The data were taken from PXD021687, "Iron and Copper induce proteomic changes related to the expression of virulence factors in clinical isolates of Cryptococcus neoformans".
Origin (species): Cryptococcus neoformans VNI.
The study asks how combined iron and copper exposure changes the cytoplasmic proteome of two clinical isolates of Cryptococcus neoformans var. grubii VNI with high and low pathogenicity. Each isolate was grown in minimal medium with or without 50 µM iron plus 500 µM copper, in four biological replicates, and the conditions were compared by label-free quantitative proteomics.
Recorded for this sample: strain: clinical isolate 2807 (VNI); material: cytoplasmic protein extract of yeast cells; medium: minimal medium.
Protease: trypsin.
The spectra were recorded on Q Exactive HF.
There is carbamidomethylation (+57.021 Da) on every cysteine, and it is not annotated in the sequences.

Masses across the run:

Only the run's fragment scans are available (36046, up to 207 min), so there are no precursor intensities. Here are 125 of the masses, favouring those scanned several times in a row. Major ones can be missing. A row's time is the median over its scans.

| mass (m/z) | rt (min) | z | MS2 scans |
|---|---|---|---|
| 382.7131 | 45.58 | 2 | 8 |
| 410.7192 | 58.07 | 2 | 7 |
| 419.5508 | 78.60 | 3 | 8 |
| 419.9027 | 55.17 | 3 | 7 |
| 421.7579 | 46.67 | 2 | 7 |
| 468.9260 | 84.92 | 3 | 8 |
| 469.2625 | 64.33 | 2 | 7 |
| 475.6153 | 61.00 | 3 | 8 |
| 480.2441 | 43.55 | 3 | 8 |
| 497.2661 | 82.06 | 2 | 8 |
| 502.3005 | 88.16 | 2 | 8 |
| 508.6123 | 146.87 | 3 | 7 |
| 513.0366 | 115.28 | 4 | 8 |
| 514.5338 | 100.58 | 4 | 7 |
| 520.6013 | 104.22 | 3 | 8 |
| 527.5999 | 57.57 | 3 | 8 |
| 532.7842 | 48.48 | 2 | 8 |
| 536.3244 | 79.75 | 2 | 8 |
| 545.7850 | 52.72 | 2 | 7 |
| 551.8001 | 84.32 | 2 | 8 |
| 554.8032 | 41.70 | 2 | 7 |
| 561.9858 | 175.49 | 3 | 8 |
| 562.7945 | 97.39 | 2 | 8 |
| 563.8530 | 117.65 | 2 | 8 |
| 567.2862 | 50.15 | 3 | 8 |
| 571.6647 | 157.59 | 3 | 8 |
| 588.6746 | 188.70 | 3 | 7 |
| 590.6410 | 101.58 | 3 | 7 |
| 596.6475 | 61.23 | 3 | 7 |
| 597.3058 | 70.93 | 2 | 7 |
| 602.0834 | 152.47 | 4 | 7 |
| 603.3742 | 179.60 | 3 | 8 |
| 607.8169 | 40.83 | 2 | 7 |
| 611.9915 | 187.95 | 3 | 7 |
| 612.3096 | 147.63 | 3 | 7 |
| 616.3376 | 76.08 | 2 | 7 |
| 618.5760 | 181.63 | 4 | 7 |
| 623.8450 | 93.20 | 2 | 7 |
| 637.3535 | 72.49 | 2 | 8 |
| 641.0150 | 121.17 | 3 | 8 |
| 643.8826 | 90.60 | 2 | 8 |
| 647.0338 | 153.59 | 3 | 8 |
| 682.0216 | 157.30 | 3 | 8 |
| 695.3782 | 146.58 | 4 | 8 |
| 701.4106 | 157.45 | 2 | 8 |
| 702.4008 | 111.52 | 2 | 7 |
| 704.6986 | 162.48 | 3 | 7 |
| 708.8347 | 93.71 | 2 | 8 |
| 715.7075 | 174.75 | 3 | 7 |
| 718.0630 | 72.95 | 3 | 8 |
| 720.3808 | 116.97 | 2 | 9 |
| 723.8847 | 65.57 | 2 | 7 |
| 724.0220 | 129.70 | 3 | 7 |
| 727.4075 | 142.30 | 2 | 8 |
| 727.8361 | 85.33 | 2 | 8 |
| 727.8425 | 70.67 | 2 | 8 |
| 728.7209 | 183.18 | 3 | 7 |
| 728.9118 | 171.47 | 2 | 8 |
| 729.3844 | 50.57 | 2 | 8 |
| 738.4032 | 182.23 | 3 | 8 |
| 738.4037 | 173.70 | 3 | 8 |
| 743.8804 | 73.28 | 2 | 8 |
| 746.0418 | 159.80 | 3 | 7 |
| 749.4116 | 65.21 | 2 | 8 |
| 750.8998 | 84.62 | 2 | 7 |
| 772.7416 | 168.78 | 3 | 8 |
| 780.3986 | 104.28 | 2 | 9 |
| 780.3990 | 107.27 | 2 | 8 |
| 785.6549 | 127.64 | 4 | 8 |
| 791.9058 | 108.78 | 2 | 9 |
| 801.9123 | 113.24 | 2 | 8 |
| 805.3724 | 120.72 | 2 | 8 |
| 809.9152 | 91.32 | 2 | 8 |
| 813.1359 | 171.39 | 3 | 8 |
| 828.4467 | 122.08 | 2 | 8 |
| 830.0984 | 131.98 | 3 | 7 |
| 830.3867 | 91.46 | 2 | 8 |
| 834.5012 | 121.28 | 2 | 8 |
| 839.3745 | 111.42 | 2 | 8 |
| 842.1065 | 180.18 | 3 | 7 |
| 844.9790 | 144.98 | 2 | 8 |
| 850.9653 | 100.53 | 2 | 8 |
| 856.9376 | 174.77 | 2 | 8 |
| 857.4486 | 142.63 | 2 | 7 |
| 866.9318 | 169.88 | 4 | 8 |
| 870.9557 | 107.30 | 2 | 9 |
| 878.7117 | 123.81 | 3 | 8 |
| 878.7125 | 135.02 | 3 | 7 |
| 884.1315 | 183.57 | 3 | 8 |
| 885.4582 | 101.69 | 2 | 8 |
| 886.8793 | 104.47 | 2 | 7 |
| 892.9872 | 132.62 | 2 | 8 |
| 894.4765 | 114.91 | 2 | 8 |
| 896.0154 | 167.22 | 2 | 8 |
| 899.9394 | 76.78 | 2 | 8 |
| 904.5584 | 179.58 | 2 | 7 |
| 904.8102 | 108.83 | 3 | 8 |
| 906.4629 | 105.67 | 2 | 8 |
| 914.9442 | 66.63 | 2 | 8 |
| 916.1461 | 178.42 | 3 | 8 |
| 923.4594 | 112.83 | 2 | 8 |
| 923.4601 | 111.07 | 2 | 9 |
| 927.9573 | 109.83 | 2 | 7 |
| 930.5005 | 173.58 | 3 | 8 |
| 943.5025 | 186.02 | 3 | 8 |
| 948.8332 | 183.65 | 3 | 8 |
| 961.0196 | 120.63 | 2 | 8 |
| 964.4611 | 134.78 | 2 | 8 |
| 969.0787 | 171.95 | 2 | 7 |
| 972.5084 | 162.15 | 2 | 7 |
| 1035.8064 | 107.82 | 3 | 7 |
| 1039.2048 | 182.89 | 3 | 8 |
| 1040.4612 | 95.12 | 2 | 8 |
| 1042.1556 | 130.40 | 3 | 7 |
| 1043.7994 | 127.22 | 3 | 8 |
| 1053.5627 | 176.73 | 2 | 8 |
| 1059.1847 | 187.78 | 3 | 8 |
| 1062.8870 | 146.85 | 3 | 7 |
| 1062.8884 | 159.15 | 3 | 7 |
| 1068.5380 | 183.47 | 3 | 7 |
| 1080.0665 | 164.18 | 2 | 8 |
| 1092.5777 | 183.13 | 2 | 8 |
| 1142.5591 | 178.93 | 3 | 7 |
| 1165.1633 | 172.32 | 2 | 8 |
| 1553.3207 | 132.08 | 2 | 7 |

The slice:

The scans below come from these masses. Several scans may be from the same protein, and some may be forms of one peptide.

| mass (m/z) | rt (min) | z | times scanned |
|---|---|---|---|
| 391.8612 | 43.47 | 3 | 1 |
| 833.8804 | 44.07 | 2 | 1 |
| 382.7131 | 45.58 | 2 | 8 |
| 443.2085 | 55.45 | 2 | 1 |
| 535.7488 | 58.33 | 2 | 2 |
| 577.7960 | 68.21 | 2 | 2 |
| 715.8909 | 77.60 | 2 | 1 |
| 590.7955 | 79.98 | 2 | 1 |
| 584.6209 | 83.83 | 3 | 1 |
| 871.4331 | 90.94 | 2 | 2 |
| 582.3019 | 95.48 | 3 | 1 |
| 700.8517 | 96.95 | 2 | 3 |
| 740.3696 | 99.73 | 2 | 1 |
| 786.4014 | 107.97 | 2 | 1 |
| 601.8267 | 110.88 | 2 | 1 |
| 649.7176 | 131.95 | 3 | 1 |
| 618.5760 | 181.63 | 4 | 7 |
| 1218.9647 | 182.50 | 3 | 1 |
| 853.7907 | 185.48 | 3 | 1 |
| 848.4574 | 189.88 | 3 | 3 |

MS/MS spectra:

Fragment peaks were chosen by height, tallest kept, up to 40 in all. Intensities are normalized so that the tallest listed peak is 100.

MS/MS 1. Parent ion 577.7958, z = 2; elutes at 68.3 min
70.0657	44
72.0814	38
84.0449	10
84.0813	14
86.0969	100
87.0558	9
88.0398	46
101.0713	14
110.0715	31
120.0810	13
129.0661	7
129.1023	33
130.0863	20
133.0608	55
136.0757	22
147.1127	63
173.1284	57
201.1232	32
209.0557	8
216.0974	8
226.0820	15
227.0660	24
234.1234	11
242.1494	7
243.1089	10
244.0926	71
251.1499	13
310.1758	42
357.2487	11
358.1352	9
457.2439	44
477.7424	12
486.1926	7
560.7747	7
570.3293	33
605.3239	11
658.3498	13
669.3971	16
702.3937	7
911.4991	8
Assignments: 147.1127 -> y1+, 310.1758 -> y2+, 457.2439 -> y3+, 570.3293 -> y4+, 669.3971 -> y5+, 911.4991 -> y7+, 244.0926 -> b2+, 358.1352 -> b3+, 486.1926 -> b4+, 129.1023 -> y1-H2O+, 130.0863 -> y1-NH3+, 226.0820 -> b2-H2O+, 227.0660 -> b2-NH3+, 88.0398 -> a1+, 216.0974 -> a2+, 243.1089 -> QN internal, 72.0814 -> V immonium, 84.0449 -> Q-NH3 immonium, 84.0813 -> K-NH3 immonium, 86.0969 -> L/I immonium, 87.0558 -> N immonium, 101.0713 -> Q immonium, 120.0810 -> F immonium, 136.0757 -> Y immonium
Match: DQNQVLFYK (prob. 99%)
Protein: Malic enzyme (CNAG_06638, J9VNX0)

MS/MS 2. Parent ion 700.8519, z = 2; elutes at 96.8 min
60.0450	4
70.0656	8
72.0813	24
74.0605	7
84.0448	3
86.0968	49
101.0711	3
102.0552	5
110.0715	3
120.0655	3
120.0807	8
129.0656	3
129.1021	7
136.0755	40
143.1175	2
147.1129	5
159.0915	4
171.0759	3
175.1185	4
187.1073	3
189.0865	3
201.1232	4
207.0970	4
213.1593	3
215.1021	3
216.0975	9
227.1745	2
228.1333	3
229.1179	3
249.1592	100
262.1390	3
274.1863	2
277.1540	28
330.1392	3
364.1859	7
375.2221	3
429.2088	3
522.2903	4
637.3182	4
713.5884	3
Assignments: 147.1129 -> y1+, 262.1390 -> y2+, 375.2221 -> y3+, 522.2903 -> y4+, 637.3182 -> y5+, 277.1540 -> b2+, 364.1859 -> b3+, 129.1021 -> y1-H2O+, 249.1592 -> a2+, 201.1232 -> IS internal, 229.1179 -> ID internal, 60.0450 -> S immonium, 84.0448 -> E-H2O immonium, 86.0968 -> L/I immonium, 102.0552 -> E immonium, 120.0807 -> F immonium, 136.0755 -> Y immonium
Match: YISSEAIDFLDK (prob. 99%)
Protein: Casein kinase II subunit alpha (CNAG_05694, J9VNH4)

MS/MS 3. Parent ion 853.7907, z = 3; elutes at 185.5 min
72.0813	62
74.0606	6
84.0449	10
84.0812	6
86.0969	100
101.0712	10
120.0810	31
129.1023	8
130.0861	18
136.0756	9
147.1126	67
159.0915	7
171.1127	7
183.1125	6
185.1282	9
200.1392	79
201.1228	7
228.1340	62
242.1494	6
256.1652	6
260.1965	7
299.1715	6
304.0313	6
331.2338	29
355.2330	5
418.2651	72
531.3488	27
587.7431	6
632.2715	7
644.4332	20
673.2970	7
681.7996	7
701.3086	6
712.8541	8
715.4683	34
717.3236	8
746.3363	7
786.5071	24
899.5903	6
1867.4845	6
Assignments: 147.1126 -> y1+, 74.0606 -> y1++, 260.1965 -> y2+, 331.2338 -> y3+, 418.2651 -> y4+, 531.3488 -> y5+, 644.4332 -> y6+, 715.4683 -> y7+, 786.5071 -> y8+, 899.5903 -> y9+, 228.1340 -> b2+, 129.1023 -> y1-H2O+, 130.0861 -> y1-NH3+, 201.1228 -> y4-NH3++, 200.1392 -> a2+, 171.1127 -> AV internal, 185.1282 -> AL internal, 242.1494 -> IQ internal, 256.1652 -> ALA internal, 299.1715 -> IQG internal, 355.2330 -> AVAL internal, 72.0813 -> V immonium, 84.0449 -> Q-NH3 immonium, 84.0812 -> K-NH3 immonium, 86.0969 -> L/I immonium, 101.0712 -> Q immonium, 120.0810 -> F immonium
Match: NIPM(+15.99)FNDDIQGTGAVALAALLSAIK (prob. 90%)
Protein: Malic enzyme (CNAG_06638, J9VNX0)

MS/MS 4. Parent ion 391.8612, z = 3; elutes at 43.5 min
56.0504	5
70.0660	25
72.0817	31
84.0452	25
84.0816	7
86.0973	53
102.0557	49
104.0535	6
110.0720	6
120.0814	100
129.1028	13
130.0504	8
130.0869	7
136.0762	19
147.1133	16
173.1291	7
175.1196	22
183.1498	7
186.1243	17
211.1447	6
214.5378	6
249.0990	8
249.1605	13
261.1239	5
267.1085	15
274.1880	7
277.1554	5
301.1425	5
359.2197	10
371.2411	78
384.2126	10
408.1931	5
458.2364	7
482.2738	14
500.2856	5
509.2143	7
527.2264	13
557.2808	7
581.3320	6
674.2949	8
Assignments: 175.1196 -> y1+, 274.1880 -> y2+, 371.2411 -> y3+, 186.1243 -> y3++, 500.2856 -> y4+, 267.1085 -> b2+, 527.2264 -> b4+, 674.2949 -> b5+, 482.2738 -> y4-H2O+, 249.0990 -> b2-H2O+, 509.2143 -> b4-H2O+, 102.0557 -> a1+, 261.1239 -> PY internal, 408.1931 -> PYF internal, 70.0660 -> P immonium, 72.0817 -> V immonium, 84.0452 -> E-H2O immonium, 110.0720 -> H immonium, 120.0814 -> F immonium, 136.0762 -> Y immonium
Match: EHPYFEPVR (prob. 99%)
Protein: Casein kinase II subunit alpha (CNAG_05694, J9VNH4)

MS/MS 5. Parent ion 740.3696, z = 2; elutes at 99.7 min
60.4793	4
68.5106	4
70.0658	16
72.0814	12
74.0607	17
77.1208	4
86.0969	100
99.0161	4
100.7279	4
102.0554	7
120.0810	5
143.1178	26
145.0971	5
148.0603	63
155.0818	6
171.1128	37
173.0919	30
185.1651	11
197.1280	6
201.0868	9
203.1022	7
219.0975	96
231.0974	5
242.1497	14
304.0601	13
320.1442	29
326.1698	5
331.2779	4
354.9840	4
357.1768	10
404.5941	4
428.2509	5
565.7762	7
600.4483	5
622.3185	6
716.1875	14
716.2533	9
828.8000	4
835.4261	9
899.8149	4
Assignments: no assignments
Match: no peptide assigned

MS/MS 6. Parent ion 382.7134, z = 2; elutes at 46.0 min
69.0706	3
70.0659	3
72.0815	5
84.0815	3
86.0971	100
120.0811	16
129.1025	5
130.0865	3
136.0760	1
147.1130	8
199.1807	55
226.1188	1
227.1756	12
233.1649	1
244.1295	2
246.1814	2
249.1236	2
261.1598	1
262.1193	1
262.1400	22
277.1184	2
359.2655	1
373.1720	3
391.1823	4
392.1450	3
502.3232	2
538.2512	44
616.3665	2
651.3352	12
Assignments: no assignments
Match: unidentified

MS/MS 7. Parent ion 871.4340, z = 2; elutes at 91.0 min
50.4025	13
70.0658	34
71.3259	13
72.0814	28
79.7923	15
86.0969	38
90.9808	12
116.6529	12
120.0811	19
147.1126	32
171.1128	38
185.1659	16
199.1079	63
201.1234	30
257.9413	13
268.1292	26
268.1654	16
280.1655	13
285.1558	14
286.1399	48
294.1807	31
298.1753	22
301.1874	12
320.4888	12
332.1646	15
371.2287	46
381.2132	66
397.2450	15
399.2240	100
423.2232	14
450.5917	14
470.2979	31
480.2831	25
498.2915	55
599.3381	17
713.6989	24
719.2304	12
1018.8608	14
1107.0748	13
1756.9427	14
Assignments: 147.1126 -> y1+, 294.1807 -> y2+, 423.2232 -> y3+, 199.1079 -> b2+, 286.1399 -> b3+, 399.2240 -> b4+, 498.2915 -> b5+, 599.3381 -> b6+, 268.1292 -> b3-H2O+, 381.2132 -> b4-H2O+, 480.2831 -> b5-H2O+, 171.1128 -> a2+, 371.2287 -> a4+, 470.2979 -> a5+, 201.1234 -> SI internal, 280.1655 -> PSI-H2O internal, 298.1753 -> PSI internal, 397.2450 -> PSIV internal, 70.0658 -> P immonium, 72.0814 -> V immonium, 86.0969 -> L/I immonium, 120.0811 -> F immonium
Match: TPSIVTEYVNNTEFK (prob. 99%)
Protein: Casein kinase II subunit alpha (CNAG_05694, J9VNH4)

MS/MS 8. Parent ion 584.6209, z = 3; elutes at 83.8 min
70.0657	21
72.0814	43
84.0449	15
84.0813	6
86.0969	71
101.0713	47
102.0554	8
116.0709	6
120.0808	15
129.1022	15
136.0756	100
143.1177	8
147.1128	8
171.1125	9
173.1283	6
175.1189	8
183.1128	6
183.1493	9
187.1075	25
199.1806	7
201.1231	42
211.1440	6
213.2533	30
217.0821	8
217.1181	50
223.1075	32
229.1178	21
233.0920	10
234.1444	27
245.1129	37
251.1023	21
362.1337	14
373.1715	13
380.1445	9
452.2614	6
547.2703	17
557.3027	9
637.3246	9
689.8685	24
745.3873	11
Assignments: 147.1128 -> y1+, 234.1444 -> y2+, 547.2703 -> y5+, 637.3246 -> y11++, 251.1023 -> b2+, 380.1445 -> b3+, 129.1022 -> y1-H2O+, 217.1181 -> y2-NH3+, 233.0920 -> b2-H2O+, 362.1337 -> b3-H2O+, 223.1075 -> a2+, 173.1283 -> SI-CO internal, 183.1128 -> SI-H2O internal, 183.1493 -> LP-CO internal, 201.1231 -> SI internal, 211.1440 -> LP internal, 217.0821 -> SE internal, 229.1178 -> EV internal, 70.0657 -> P immonium, 72.0814 -> V immonium, 84.0449 -> E-H2O immonium, 84.0813 -> K-NH3 immonium, 86.0969 -> L/I immonium, 102.0554 -> E immonium, 120.0808 -> F immonium, 136.0756 -> Y immonium
Match: YSEVFESIHLPTDSK (prob. 90%)
Protein: Casein kinase II subunit alpha (CNAG_05694, J9VNH4)

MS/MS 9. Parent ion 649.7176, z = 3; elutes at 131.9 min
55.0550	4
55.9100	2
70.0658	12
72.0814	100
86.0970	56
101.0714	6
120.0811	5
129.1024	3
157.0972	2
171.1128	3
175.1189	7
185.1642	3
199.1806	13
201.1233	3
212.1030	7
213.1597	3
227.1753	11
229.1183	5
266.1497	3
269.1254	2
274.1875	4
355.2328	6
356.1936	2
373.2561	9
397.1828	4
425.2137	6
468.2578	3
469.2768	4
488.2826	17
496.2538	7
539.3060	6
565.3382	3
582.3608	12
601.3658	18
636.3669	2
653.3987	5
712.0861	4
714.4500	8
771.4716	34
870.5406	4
Assignments: 175.1189 -> y1+, 274.1875 -> y2+, 373.2561 -> y3+, 488.2826 -> y4+, 601.3658 -> y5+, 714.4500 -> y6+, 771.4716 -> y7+, 870.5406 -> y8+, 227.1753 -> b2+, 355.2328 -> b3+, 469.2768 -> b4+, 582.3608 -> b5+, 653.3987 -> b6+, 565.3382 -> b5-NH3+, 636.3669 -> b6-NH3+, 199.1806 -> a2+, 129.1024 -> VG-CO internal, 157.0972 -> VG internal, 171.1128 -> GL internal, 201.1233 -> LD-CO internal, 212.1030 -> PN internal, 229.1183 -> LD internal, 269.1254 -> GPN internal, 356.1936 -> LQN internal, 70.0658 -> P immonium, 72.0814 -> V immonium, 86.0970 -> L/I immonium, 101.0714 -> Q immonium
Match: ILQNLAGGPNVVGLLDVVR (prob. 99%)
Protein: Casein kinase II subunit alpha (CNAG_05694, J9VNH4)

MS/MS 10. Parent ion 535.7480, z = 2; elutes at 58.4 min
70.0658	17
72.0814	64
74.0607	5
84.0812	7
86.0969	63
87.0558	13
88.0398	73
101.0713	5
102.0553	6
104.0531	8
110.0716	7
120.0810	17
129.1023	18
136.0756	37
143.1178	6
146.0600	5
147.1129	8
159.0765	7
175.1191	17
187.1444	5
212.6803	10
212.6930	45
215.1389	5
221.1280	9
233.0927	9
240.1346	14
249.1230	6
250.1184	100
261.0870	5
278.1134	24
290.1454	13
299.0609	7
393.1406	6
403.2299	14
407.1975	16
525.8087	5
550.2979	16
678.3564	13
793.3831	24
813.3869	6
Assignments: 175.1191 -> y1+, 290.1454 -> y2+, 403.2299 -> y3+, 550.2979 -> y4+, 678.3564 -> y5+, 793.3831 -> y6+, 278.1134 -> b2+, 393.1406 -> b3+, 261.0870 -> b2-NH3+, 87.0558 -> a1+, 250.1184 -> a2+, 86.0969 -> L/I immonium, 88.0398 -> D immonium, 101.0713 -> Q immonium, 120.0810 -> F immonium, 136.0756 -> Y immonium
Match: NYDQFIDR (prob. 99%)
Protein: Malic enzyme (CNAG_06638, J9VNX0)

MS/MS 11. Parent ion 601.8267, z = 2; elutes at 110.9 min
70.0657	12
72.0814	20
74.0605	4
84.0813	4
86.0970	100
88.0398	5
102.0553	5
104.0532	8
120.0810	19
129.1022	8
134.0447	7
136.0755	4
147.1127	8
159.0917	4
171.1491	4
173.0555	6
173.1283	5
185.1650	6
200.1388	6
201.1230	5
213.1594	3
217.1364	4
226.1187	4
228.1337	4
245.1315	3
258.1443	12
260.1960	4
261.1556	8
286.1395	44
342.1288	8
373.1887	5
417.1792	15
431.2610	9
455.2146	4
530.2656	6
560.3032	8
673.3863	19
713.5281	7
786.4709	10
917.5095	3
Assignments: 147.1127 -> y1+, 261.1556 -> y2+, 431.2610 -> y4+, 560.3032 -> y5+, 673.3863 -> y6+, 786.4709 -> y7+, 917.5095 -> y8+, 173.0555 -> b2+, 286.1395 -> b3+, 417.1792 -> b4+, 530.2656 -> b5+, 129.1022 -> y1-H2O+, 88.0398 -> a1+, 258.1443 -> a3+, 200.1388 -> LN-CO internal, 217.1364 -> LM-CO internal, 228.1337 -> LN internal, 245.1315 -> LM internal, 84.0813 -> K-NH3 immonium, 86.0970 -> L/I immonium, 102.0553 -> E immonium, 104.0532 -> M immonium
Match: DGLMILEGLNK (prob. 99%)
Protein: Malic enzyme (CNAG_06638, J9VNX0)

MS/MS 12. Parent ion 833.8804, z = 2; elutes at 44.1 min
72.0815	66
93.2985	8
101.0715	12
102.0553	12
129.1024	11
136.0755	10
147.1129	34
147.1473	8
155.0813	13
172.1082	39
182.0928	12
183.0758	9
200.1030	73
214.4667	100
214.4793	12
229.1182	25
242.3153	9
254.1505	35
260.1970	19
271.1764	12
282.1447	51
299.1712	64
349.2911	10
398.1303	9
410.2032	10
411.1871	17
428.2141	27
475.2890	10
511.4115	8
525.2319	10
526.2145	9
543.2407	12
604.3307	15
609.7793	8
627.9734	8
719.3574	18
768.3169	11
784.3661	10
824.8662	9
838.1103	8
Assignments: 147.1129 -> y1+, 260.1970 -> y2+, 475.2890 -> y4+, 604.3307 -> y5+, 719.3574 -> y6+, 200.1030 -> b2+, 299.1712 -> b3+, 428.2141 -> b4+, 543.2407 -> b5+, 129.1024 -> y1-H2O+, 182.0928 -> b2-H2O+, 183.0758 -> b2-NH3+, 282.1447 -> b3-NH3+, 410.2032 -> b4-H2O+, 411.1871 -> b4-NH3+, 525.2319 -> b5-H2O+, 526.2145 -> b5-NH3+, 768.3169 -> b8-NH3+, 101.0715 -> a1+, 172.1082 -> a2+, 271.1764 -> a3+, 229.1182 -> VE internal, 72.0815 -> V immonium, 102.0553 -> E immonium, 136.0755 -> Y immonium
Match: QAVEDGNAYDENTIK (prob. 99%)
Protein: Malic enzyme (CNAG_06638, J9VNX0)

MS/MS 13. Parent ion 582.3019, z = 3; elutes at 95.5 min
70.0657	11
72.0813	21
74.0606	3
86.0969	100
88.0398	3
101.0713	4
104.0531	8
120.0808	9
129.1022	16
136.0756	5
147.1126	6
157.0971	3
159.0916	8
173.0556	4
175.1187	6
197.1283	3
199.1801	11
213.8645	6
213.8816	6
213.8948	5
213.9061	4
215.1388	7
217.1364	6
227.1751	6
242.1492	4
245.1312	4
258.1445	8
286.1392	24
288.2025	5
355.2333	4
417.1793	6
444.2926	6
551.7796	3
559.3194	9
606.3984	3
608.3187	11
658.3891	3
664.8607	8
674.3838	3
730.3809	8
Against scan 11, the neutral mass is about 542.25 Da heavier. Recurring here: scan 11's b2+, b3+ and b4+.
Assignments: 175.1187 -> y1+, 551.7796 -> y10++, 608.3187 -> y11++, 664.8607 -> y12++, 730.3809 -> y13++, 173.0556 -> b2+, 286.1392 -> b3+, 417.1793 -> b4+, 88.0398 -> a1+, 258.1445 -> a3+, 199.1801 -> IL-CO internal, 217.1364 -> LM-CO internal, 227.1751 -> IL internal, 245.1312 -> LM internal, 86.0969 -> L/I immonium, 104.0531 -> M immonium
Match: DGLMILEGLNKDEAAR (prob. 90%)
Protein: Malic enzyme (CNAG_06638, J9VNX0)

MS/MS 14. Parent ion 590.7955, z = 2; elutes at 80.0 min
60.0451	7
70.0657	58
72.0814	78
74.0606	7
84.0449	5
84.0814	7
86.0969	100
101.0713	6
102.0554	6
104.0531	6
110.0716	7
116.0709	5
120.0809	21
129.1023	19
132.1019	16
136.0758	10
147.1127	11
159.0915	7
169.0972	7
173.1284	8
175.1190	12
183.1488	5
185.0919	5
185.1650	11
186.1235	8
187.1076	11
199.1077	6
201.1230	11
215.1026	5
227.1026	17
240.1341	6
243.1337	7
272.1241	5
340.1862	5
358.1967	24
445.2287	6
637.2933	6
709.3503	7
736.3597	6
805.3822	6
Assignments: 175.1190 -> y1+, 709.3503 -> y5+, 272.1241 -> b3+, 60.0451 -> S immonium, 72.0814 -> V immonium, 84.0449 -> E-H2O immonium, 86.0969 -> L/I immonium, 102.0554 -> E immonium, 136.0758 -> Y immonium
Match: GDVSLEEYIR (prob. 90%)
Protein: Malic enzyme (CNAG_06638, J9VNX0)

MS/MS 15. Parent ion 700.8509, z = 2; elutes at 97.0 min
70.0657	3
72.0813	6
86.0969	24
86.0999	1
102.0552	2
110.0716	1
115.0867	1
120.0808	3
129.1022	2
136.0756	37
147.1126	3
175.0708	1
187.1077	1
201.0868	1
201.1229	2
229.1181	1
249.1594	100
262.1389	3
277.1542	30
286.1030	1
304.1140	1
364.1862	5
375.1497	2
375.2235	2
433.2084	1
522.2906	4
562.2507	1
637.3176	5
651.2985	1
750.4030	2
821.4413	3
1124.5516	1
Same precursor as scan 2 and at about the same time. Shared peaks include that scan's b2+, b3+, y1+, y2+, y3+, y4+ and y5+.
Assignments: 147.1126 -> y1+, 262.1389 -> y2+, 375.2235 -> y3+, 522.2906 -> y4+, 637.3176 -> y5+, 750.4030 -> y6+, 821.4413 -> y7+, 1124.5516 -> y10+, 277.1542 -> b2+, 364.1862 -> b3+, 651.2985 -> b6+, 129.1022 -> y1-H2O+, 433.2084 -> b4-H2O+, 562.2507 -> b5-H2O+, 249.1594 -> a2+, 175.0708 -> SS internal, 201.0868 -> EA internal, 201.1229 -> IS internal, 229.1181 -> ID internal, 286.1030 -> SSE-H2O internal, 304.1140 -> SSE internal, 375.1497 -> SSEA internal, 86.0969 -> L/I immonium, 102.0552 -> E immonium, 120.0808 -> F immonium, 136.0756 -> Y immonium
Match: YISSEAIDFLDK (prob. 99%)
Protein: Casein kinase II subunit alpha (CNAG_05694, J9VNH4)

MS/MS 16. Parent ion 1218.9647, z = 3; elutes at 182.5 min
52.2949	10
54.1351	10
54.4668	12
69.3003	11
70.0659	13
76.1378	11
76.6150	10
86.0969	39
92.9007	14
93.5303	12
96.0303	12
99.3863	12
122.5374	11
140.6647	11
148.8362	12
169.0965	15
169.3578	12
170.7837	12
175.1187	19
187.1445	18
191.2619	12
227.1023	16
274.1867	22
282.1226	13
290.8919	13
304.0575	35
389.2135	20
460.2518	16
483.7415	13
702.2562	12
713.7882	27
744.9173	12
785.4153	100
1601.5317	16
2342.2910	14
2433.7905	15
Assignments: 175.1187 -> y1+, 274.1867 -> y2+, 389.2135 -> y3+, 460.2518 -> y4+, 785.4153 -> y7+, 187.1445 -> a2+, 70.0659 -> P immonium, 86.0969 -> L/I immonium
Match: TISNSMLMAGVNSLASLSPALSNPEASLLPDLADVR (prob. 60%); alternatively none of these (prob. 40%)
Protein: Malic enzyme (CNAG_06638, J9VNX0), if the peptide is right

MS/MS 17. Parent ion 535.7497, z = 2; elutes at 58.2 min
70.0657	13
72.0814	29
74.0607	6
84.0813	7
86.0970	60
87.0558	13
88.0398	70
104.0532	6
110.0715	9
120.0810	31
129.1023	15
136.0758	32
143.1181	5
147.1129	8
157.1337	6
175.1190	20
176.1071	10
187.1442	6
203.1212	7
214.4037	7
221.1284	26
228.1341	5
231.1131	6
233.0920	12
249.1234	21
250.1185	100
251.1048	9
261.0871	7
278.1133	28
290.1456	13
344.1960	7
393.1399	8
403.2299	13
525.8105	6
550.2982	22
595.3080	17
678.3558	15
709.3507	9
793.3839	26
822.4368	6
Same precursor as scan 10 and at about the same time. Recurring here: scan 10's b2+, b3+, y1+, y2+, y3+, y4+, y5+ and y6+.
Assignments: 175.1190 -> y1+, 290.1456 -> y2+, 403.2299 -> y3+, 550.2982 -> y4+, 678.3558 -> y5+, 793.3839 -> y6+, 278.1133 -> b2+, 393.1399 -> b3+, 261.0871 -> b2-NH3+, 87.0558 -> a1+, 250.1185 -> a2+, 86.0970 -> L/I immonium, 88.0398 -> D immonium, 120.0810 -> F immonium, 136.0758 -> Y immonium
Match: NYDQFIDR (prob. 99%)
Protein: Malic enzyme (CNAG_06638, J9VNX0)

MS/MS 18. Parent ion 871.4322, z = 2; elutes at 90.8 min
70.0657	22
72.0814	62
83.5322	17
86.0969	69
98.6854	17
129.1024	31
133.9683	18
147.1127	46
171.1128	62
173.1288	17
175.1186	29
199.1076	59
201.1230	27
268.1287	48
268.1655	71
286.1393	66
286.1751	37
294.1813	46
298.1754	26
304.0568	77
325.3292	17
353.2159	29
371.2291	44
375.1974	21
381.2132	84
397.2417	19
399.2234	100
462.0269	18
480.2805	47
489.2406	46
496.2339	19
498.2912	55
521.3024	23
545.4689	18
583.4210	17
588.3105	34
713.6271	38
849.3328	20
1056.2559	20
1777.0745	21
The same precursor as scan 7 and at about the same time. Recurring here: that scan's b2+, b3+, b4+, b5+, y1+ and y2+.
Assignments: 147.1127 -> y1+, 294.1813 -> y2+, 199.1076 -> b2+, 286.1393 -> b3+, 399.2234 -> b4+, 498.2912 -> b5+, 129.1024 -> y1-H2O+, 268.1287 -> b3-H2O+, 381.2132 -> b4-H2O+, 480.2805 -> b5-H2O+, 171.1128 -> a2+, 371.2291 -> a4+, 173.1288 -> SI-CO internal, 201.1230 -> SI internal, 298.1754 -> PSI internal, 397.2417 -> PSIV internal, 70.0657 -> P immonium, 72.0814 -> V immonium, 86.0969 -> L/I immonium
Match: TPSIVTEYVNNTEFK (prob. 90%)
Protein: Casein kinase II subunit alpha (CNAG_05694, J9VNH4)

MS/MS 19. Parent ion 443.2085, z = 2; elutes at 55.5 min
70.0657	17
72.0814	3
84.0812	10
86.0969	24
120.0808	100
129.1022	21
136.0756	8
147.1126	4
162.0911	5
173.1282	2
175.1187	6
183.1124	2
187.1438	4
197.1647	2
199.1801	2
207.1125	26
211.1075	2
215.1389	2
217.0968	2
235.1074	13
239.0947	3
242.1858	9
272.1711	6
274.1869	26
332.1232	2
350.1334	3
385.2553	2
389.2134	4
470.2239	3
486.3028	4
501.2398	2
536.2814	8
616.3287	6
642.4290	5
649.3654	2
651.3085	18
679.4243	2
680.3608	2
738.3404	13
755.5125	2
Assignments: 175.1187 -> y1+, 274.1869 -> y2+, 389.2134 -> y3+, 536.2814 -> y4+, 651.3085 -> y5+, 738.3404 -> y6+, 235.1074 -> b2+, 350.1334 -> b3+, 217.0968 -> b2-H2O+, 332.1232 -> b3-H2O+, 207.1125 -> a2+, 72.0814 -> V immonium, 120.0808 -> F immonium
Match: FSDFDVR (prob. 99%)
Protein: Casein kinase II subunit alpha (CNAG_05694, J9VNH4)

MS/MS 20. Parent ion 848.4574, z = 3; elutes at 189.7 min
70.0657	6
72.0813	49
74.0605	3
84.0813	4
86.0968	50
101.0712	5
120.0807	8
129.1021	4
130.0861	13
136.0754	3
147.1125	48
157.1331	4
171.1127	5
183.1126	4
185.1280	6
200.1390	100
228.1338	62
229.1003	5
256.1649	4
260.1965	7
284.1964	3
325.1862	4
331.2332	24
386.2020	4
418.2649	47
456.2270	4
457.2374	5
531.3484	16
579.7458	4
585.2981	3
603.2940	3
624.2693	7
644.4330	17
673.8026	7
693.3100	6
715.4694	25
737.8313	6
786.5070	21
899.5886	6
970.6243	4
Compared with scan 3, this peptide measures about 16.00 Da lighter. Shared peaks include that scan's y2+, y3+, y4+, y5+, y6+, y7+, y8+ and y9+.
Assignments: 147.1125 -> y1+, 74.0605 -> y1++, 260.1965 -> y2+, 331.2332 -> y3+, 418.2649 -> y4+, 531.3484 -> y5+, 644.4330 -> y6+, 715.4694 -> y7+, 786.5070 -> y8+, 899.5886 -> y9+, 970.6243 -> y10+, 228.1338 -> b2+, 325.1862 -> b3+, 456.2270 -> b4+, 603.2940 -> b5+, 129.1021 -> y1-H2O+, 130.0861 -> y1-NH3+, 200.1390 -> a2+, 157.1331 -> AL-CO internal, 171.1127 -> AV internal, 185.1280 -> AL internal, 229.1003 -> PM internal, 256.1649 -> ALA internal, 284.1964 -> VAL internal, 70.0657 -> P immonium, 72.0813 -> V immonium, 84.0813 -> K-NH3 immonium, 86.0968 -> L/I immonium, 101.0712 -> Q immonium, 120.0807 -> F immonium
Match: NIPMFNDDIQGTGAVALAALLSAIK (prob. 99%)
Protein: Malic enzyme (CNAG_06638, J9VNX0)

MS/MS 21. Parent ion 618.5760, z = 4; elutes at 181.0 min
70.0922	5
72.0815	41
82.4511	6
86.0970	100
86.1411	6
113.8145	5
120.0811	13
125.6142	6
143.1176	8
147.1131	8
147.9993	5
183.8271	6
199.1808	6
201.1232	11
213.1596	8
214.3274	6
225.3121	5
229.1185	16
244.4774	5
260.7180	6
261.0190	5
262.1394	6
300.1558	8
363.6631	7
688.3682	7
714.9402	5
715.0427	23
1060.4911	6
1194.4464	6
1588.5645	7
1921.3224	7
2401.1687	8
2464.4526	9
Assignments: no assignments
Match: no peptide assigned

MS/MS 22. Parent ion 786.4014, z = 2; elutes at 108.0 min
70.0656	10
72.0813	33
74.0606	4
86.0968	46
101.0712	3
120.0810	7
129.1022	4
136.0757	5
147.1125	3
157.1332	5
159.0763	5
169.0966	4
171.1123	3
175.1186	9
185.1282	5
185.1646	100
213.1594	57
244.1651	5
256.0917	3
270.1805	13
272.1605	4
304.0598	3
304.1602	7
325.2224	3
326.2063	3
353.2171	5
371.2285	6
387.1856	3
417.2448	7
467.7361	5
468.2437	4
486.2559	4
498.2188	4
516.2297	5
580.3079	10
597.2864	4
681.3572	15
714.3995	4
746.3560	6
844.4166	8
Assignments: 175.1186 -> y1+, 304.1602 -> y2+, 417.2448 -> y3+, 580.3079 -> y4+, 681.3572 -> y5+, 844.4166 -> y6+, 213.1594 -> b2+, 270.1805 -> b3+, 371.2285 -> b4+, 486.2559 -> b5+, 353.2171 -> b4-H2O+, 468.2437 -> b5-H2O+, 597.2864 -> b6-H2O+, 185.1646 -> a2+, 159.0763 -> GT internal, 171.1123 -> LG internal, 272.1605 -> LGT internal, 387.1856 -> LGTD internal, 72.0813 -> V immonium, 74.0606 -> T immonium, 86.0968 -> L/I immonium, 136.0757 -> Y immonium
Match: VLGTDELYTYLER (prob. 99%)
Protein: Casein kinase II subunit alpha (CNAG_05694, J9VNH4)

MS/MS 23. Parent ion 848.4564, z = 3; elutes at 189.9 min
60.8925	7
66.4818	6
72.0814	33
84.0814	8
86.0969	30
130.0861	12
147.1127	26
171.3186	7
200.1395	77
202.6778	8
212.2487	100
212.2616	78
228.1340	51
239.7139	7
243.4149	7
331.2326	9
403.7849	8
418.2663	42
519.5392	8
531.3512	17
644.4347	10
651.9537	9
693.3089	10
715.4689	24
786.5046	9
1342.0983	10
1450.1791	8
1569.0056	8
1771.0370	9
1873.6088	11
The same precursor as scan 20 and at about the same time. Shared peaks include scan 20's b2+, y1+, y3+, y4+, y5+, y6+, y7+ and y8+.
Assignments: 147.1127 -> y1+, 331.2326 -> y3+, 418.2663 -> y4+, 531.3512 -> y5+, 644.4347 -> y6+, 715.4689 -> y7+, 786.5046 -> y8+, 228.1340 -> b2+, 130.0861 -> y1-NH3+, 200.1395 -> a2+, 72.0814 -> V immonium, 84.0814 -> K-NH3 immonium, 86.0969 -> L/I immonium
Match: NIPMFNDDIQGTGAVALAALLSAIK (prob. 90%)
Protein: Malic enzyme (CNAG_06638, J9VNX0)

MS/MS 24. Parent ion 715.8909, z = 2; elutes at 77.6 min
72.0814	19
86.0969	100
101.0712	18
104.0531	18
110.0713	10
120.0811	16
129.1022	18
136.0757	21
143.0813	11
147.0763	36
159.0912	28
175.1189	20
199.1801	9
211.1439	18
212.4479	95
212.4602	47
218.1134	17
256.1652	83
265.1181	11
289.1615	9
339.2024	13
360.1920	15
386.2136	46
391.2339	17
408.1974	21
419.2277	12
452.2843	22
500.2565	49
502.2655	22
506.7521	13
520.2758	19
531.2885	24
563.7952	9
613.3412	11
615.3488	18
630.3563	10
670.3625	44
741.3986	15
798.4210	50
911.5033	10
Assignments: 175.1189 -> y1+, 289.1615 -> y2+, 386.2136 -> y3+, 500.2565 -> y4+, 613.3412 -> y5+, 670.3625 -> y6+, 741.3986 -> y7+, 798.4210 -> y8+, 911.5033 -> y9+, 143.0813 -> b2+, 256.1652 -> b3+, 419.2277 -> b4+, 520.2758 -> b5+, 502.2655 -> b5-H2O+, 615.3488 -> b6-H2O+, 391.2339 -> a4+, 265.1181 -> YT internal, 86.0969 -> L/I immonium, 136.0757 -> Y immonium
Match: AALYTLGAGINPNR (prob. 99%)
Protein: Malic enzyme (CNAG_06638, J9VNX0)

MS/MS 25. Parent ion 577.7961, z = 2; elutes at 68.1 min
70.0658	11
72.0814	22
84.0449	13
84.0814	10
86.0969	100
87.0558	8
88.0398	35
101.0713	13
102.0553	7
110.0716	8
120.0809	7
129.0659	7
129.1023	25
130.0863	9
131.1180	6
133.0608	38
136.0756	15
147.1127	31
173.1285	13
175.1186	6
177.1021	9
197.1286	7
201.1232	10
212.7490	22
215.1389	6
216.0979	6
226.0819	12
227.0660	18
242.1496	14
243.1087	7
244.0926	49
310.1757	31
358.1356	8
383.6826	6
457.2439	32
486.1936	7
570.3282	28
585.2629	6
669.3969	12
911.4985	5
Same precursor as scan 1 and at about the same time. The peaks in common include that scan's b3+, b4+, y1+, y2+, y3+, y4+, y5+ and y7+.
Assignments: 147.1127 -> y1+, 310.1757 -> y2+, 457.2439 -> y3+, 570.3282 -> y4+, 669.3969 -> y5+, 911.4985 -> y7+, 244.0926 -> b2+, 358.1356 -> b3+, 486.1936 -> b4+, 585.2629 -> b5+, 129.1023 -> y1-H2O+, 130.0863 -> y1-NH3+, 226.0819 -> b2-H2O+, 227.0660 -> b2-NH3+, 88.0398 -> a1+, 216.0979 -> a2+, 243.1087 -> QN internal, 72.0814 -> V immonium, 84.0449 -> Q-NH3 immonium, 84.0814 -> K-NH3 immonium, 86.0969 -> L/I immonium, 87.0558 -> N immonium, 101.0713 -> Q immonium, 120.0809 -> F immonium, 136.0756 -> Y immonium
Match: DQNQVLFYK (prob. 99%)
Protein: Malic enzyme (CNAG_06638, J9VNX0)

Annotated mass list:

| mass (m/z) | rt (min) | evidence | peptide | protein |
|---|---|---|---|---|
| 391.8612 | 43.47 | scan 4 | EHPYFEPVR | Casein kinase II subunit alpha (J9VNH4) |
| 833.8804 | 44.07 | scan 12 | QAVEDGNAYDENTIK | Malic enzyme (J9VNX0) |
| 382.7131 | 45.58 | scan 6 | unknown | - |
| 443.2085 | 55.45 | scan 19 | FSDFDVR | Casein kinase II subunit alpha (J9VNH4) |
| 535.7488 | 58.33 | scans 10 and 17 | NYDQFIDR | Malic enzyme (J9VNX0) |
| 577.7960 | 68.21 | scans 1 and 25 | DQNQVLFYK | Malic enzyme (J9VNX0) |
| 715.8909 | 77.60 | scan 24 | AALYTLGAGINPNR | Malic enzyme (J9VNX0) |
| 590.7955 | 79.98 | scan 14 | GDVSLEEYIR | Malic enzyme (J9VNX0) |
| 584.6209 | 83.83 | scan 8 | YSEVFESIHLPTDSK | Casein kinase II subunit alpha (J9VNH4) |
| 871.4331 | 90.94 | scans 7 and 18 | TPSIVTEYVNNTEFK | Casein kinase II subunit alpha (J9VNH4) |
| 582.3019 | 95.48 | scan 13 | DGLMILEGLNKDEAAR | Malic enzyme (J9VNX0) |
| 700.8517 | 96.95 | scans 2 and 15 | YISSEAIDFLDK | Casein kinase II subunit alpha (J9VNH4) |
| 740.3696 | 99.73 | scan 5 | unknown | - |
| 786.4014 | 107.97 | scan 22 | VLGTDELYTYLER | Casein kinase II subunit alpha (J9VNH4) |
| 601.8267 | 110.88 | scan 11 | DGLMILEGLNK | Malic enzyme (J9VNX0) |
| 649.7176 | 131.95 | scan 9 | ILQNLAGGPNVVGLLDVVR | Casein kinase II subunit alpha (J9VNH4) |
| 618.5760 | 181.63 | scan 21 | unknown | - |
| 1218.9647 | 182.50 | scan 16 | TISNSMLMAGVNSLASLSPALSNPEASLLPDLADVR (uncertain) | Malic enzyme (J9VNX0), if the peptide is right |
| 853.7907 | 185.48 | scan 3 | NIPM(+15.99)FNDDIQGTGAVALAALLSAIK | Malic enzyme (J9VNX0) |
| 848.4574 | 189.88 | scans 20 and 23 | NIPMFNDDIQGTGAVALAALLSAIK | Malic enzyme (J9VNX0) |

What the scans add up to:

- Scans 1, 3, 10, 11, 12, 13, 14, 17, 20, 23, 24 and 25: 8 peptides of Malic enzyme (CNAG_06638, J9VNX0). These scans cover residues 117-125, 227-240, 273-280, 313-337, 366-381, 585-599 and 605-614 of its 629 residues. Scan 16 may belong here too.
- Scans 2, 4, 7, 8, 9, 15, 18, 19 and 22: 7 peptides of Casein kinase II subunit alpha (CNAG_05694, J9VNH4). These scans cover residues 49-63, 83-101, 107-121, 127-133, 247-259, 291-302 and 319-327 of its 338 residues.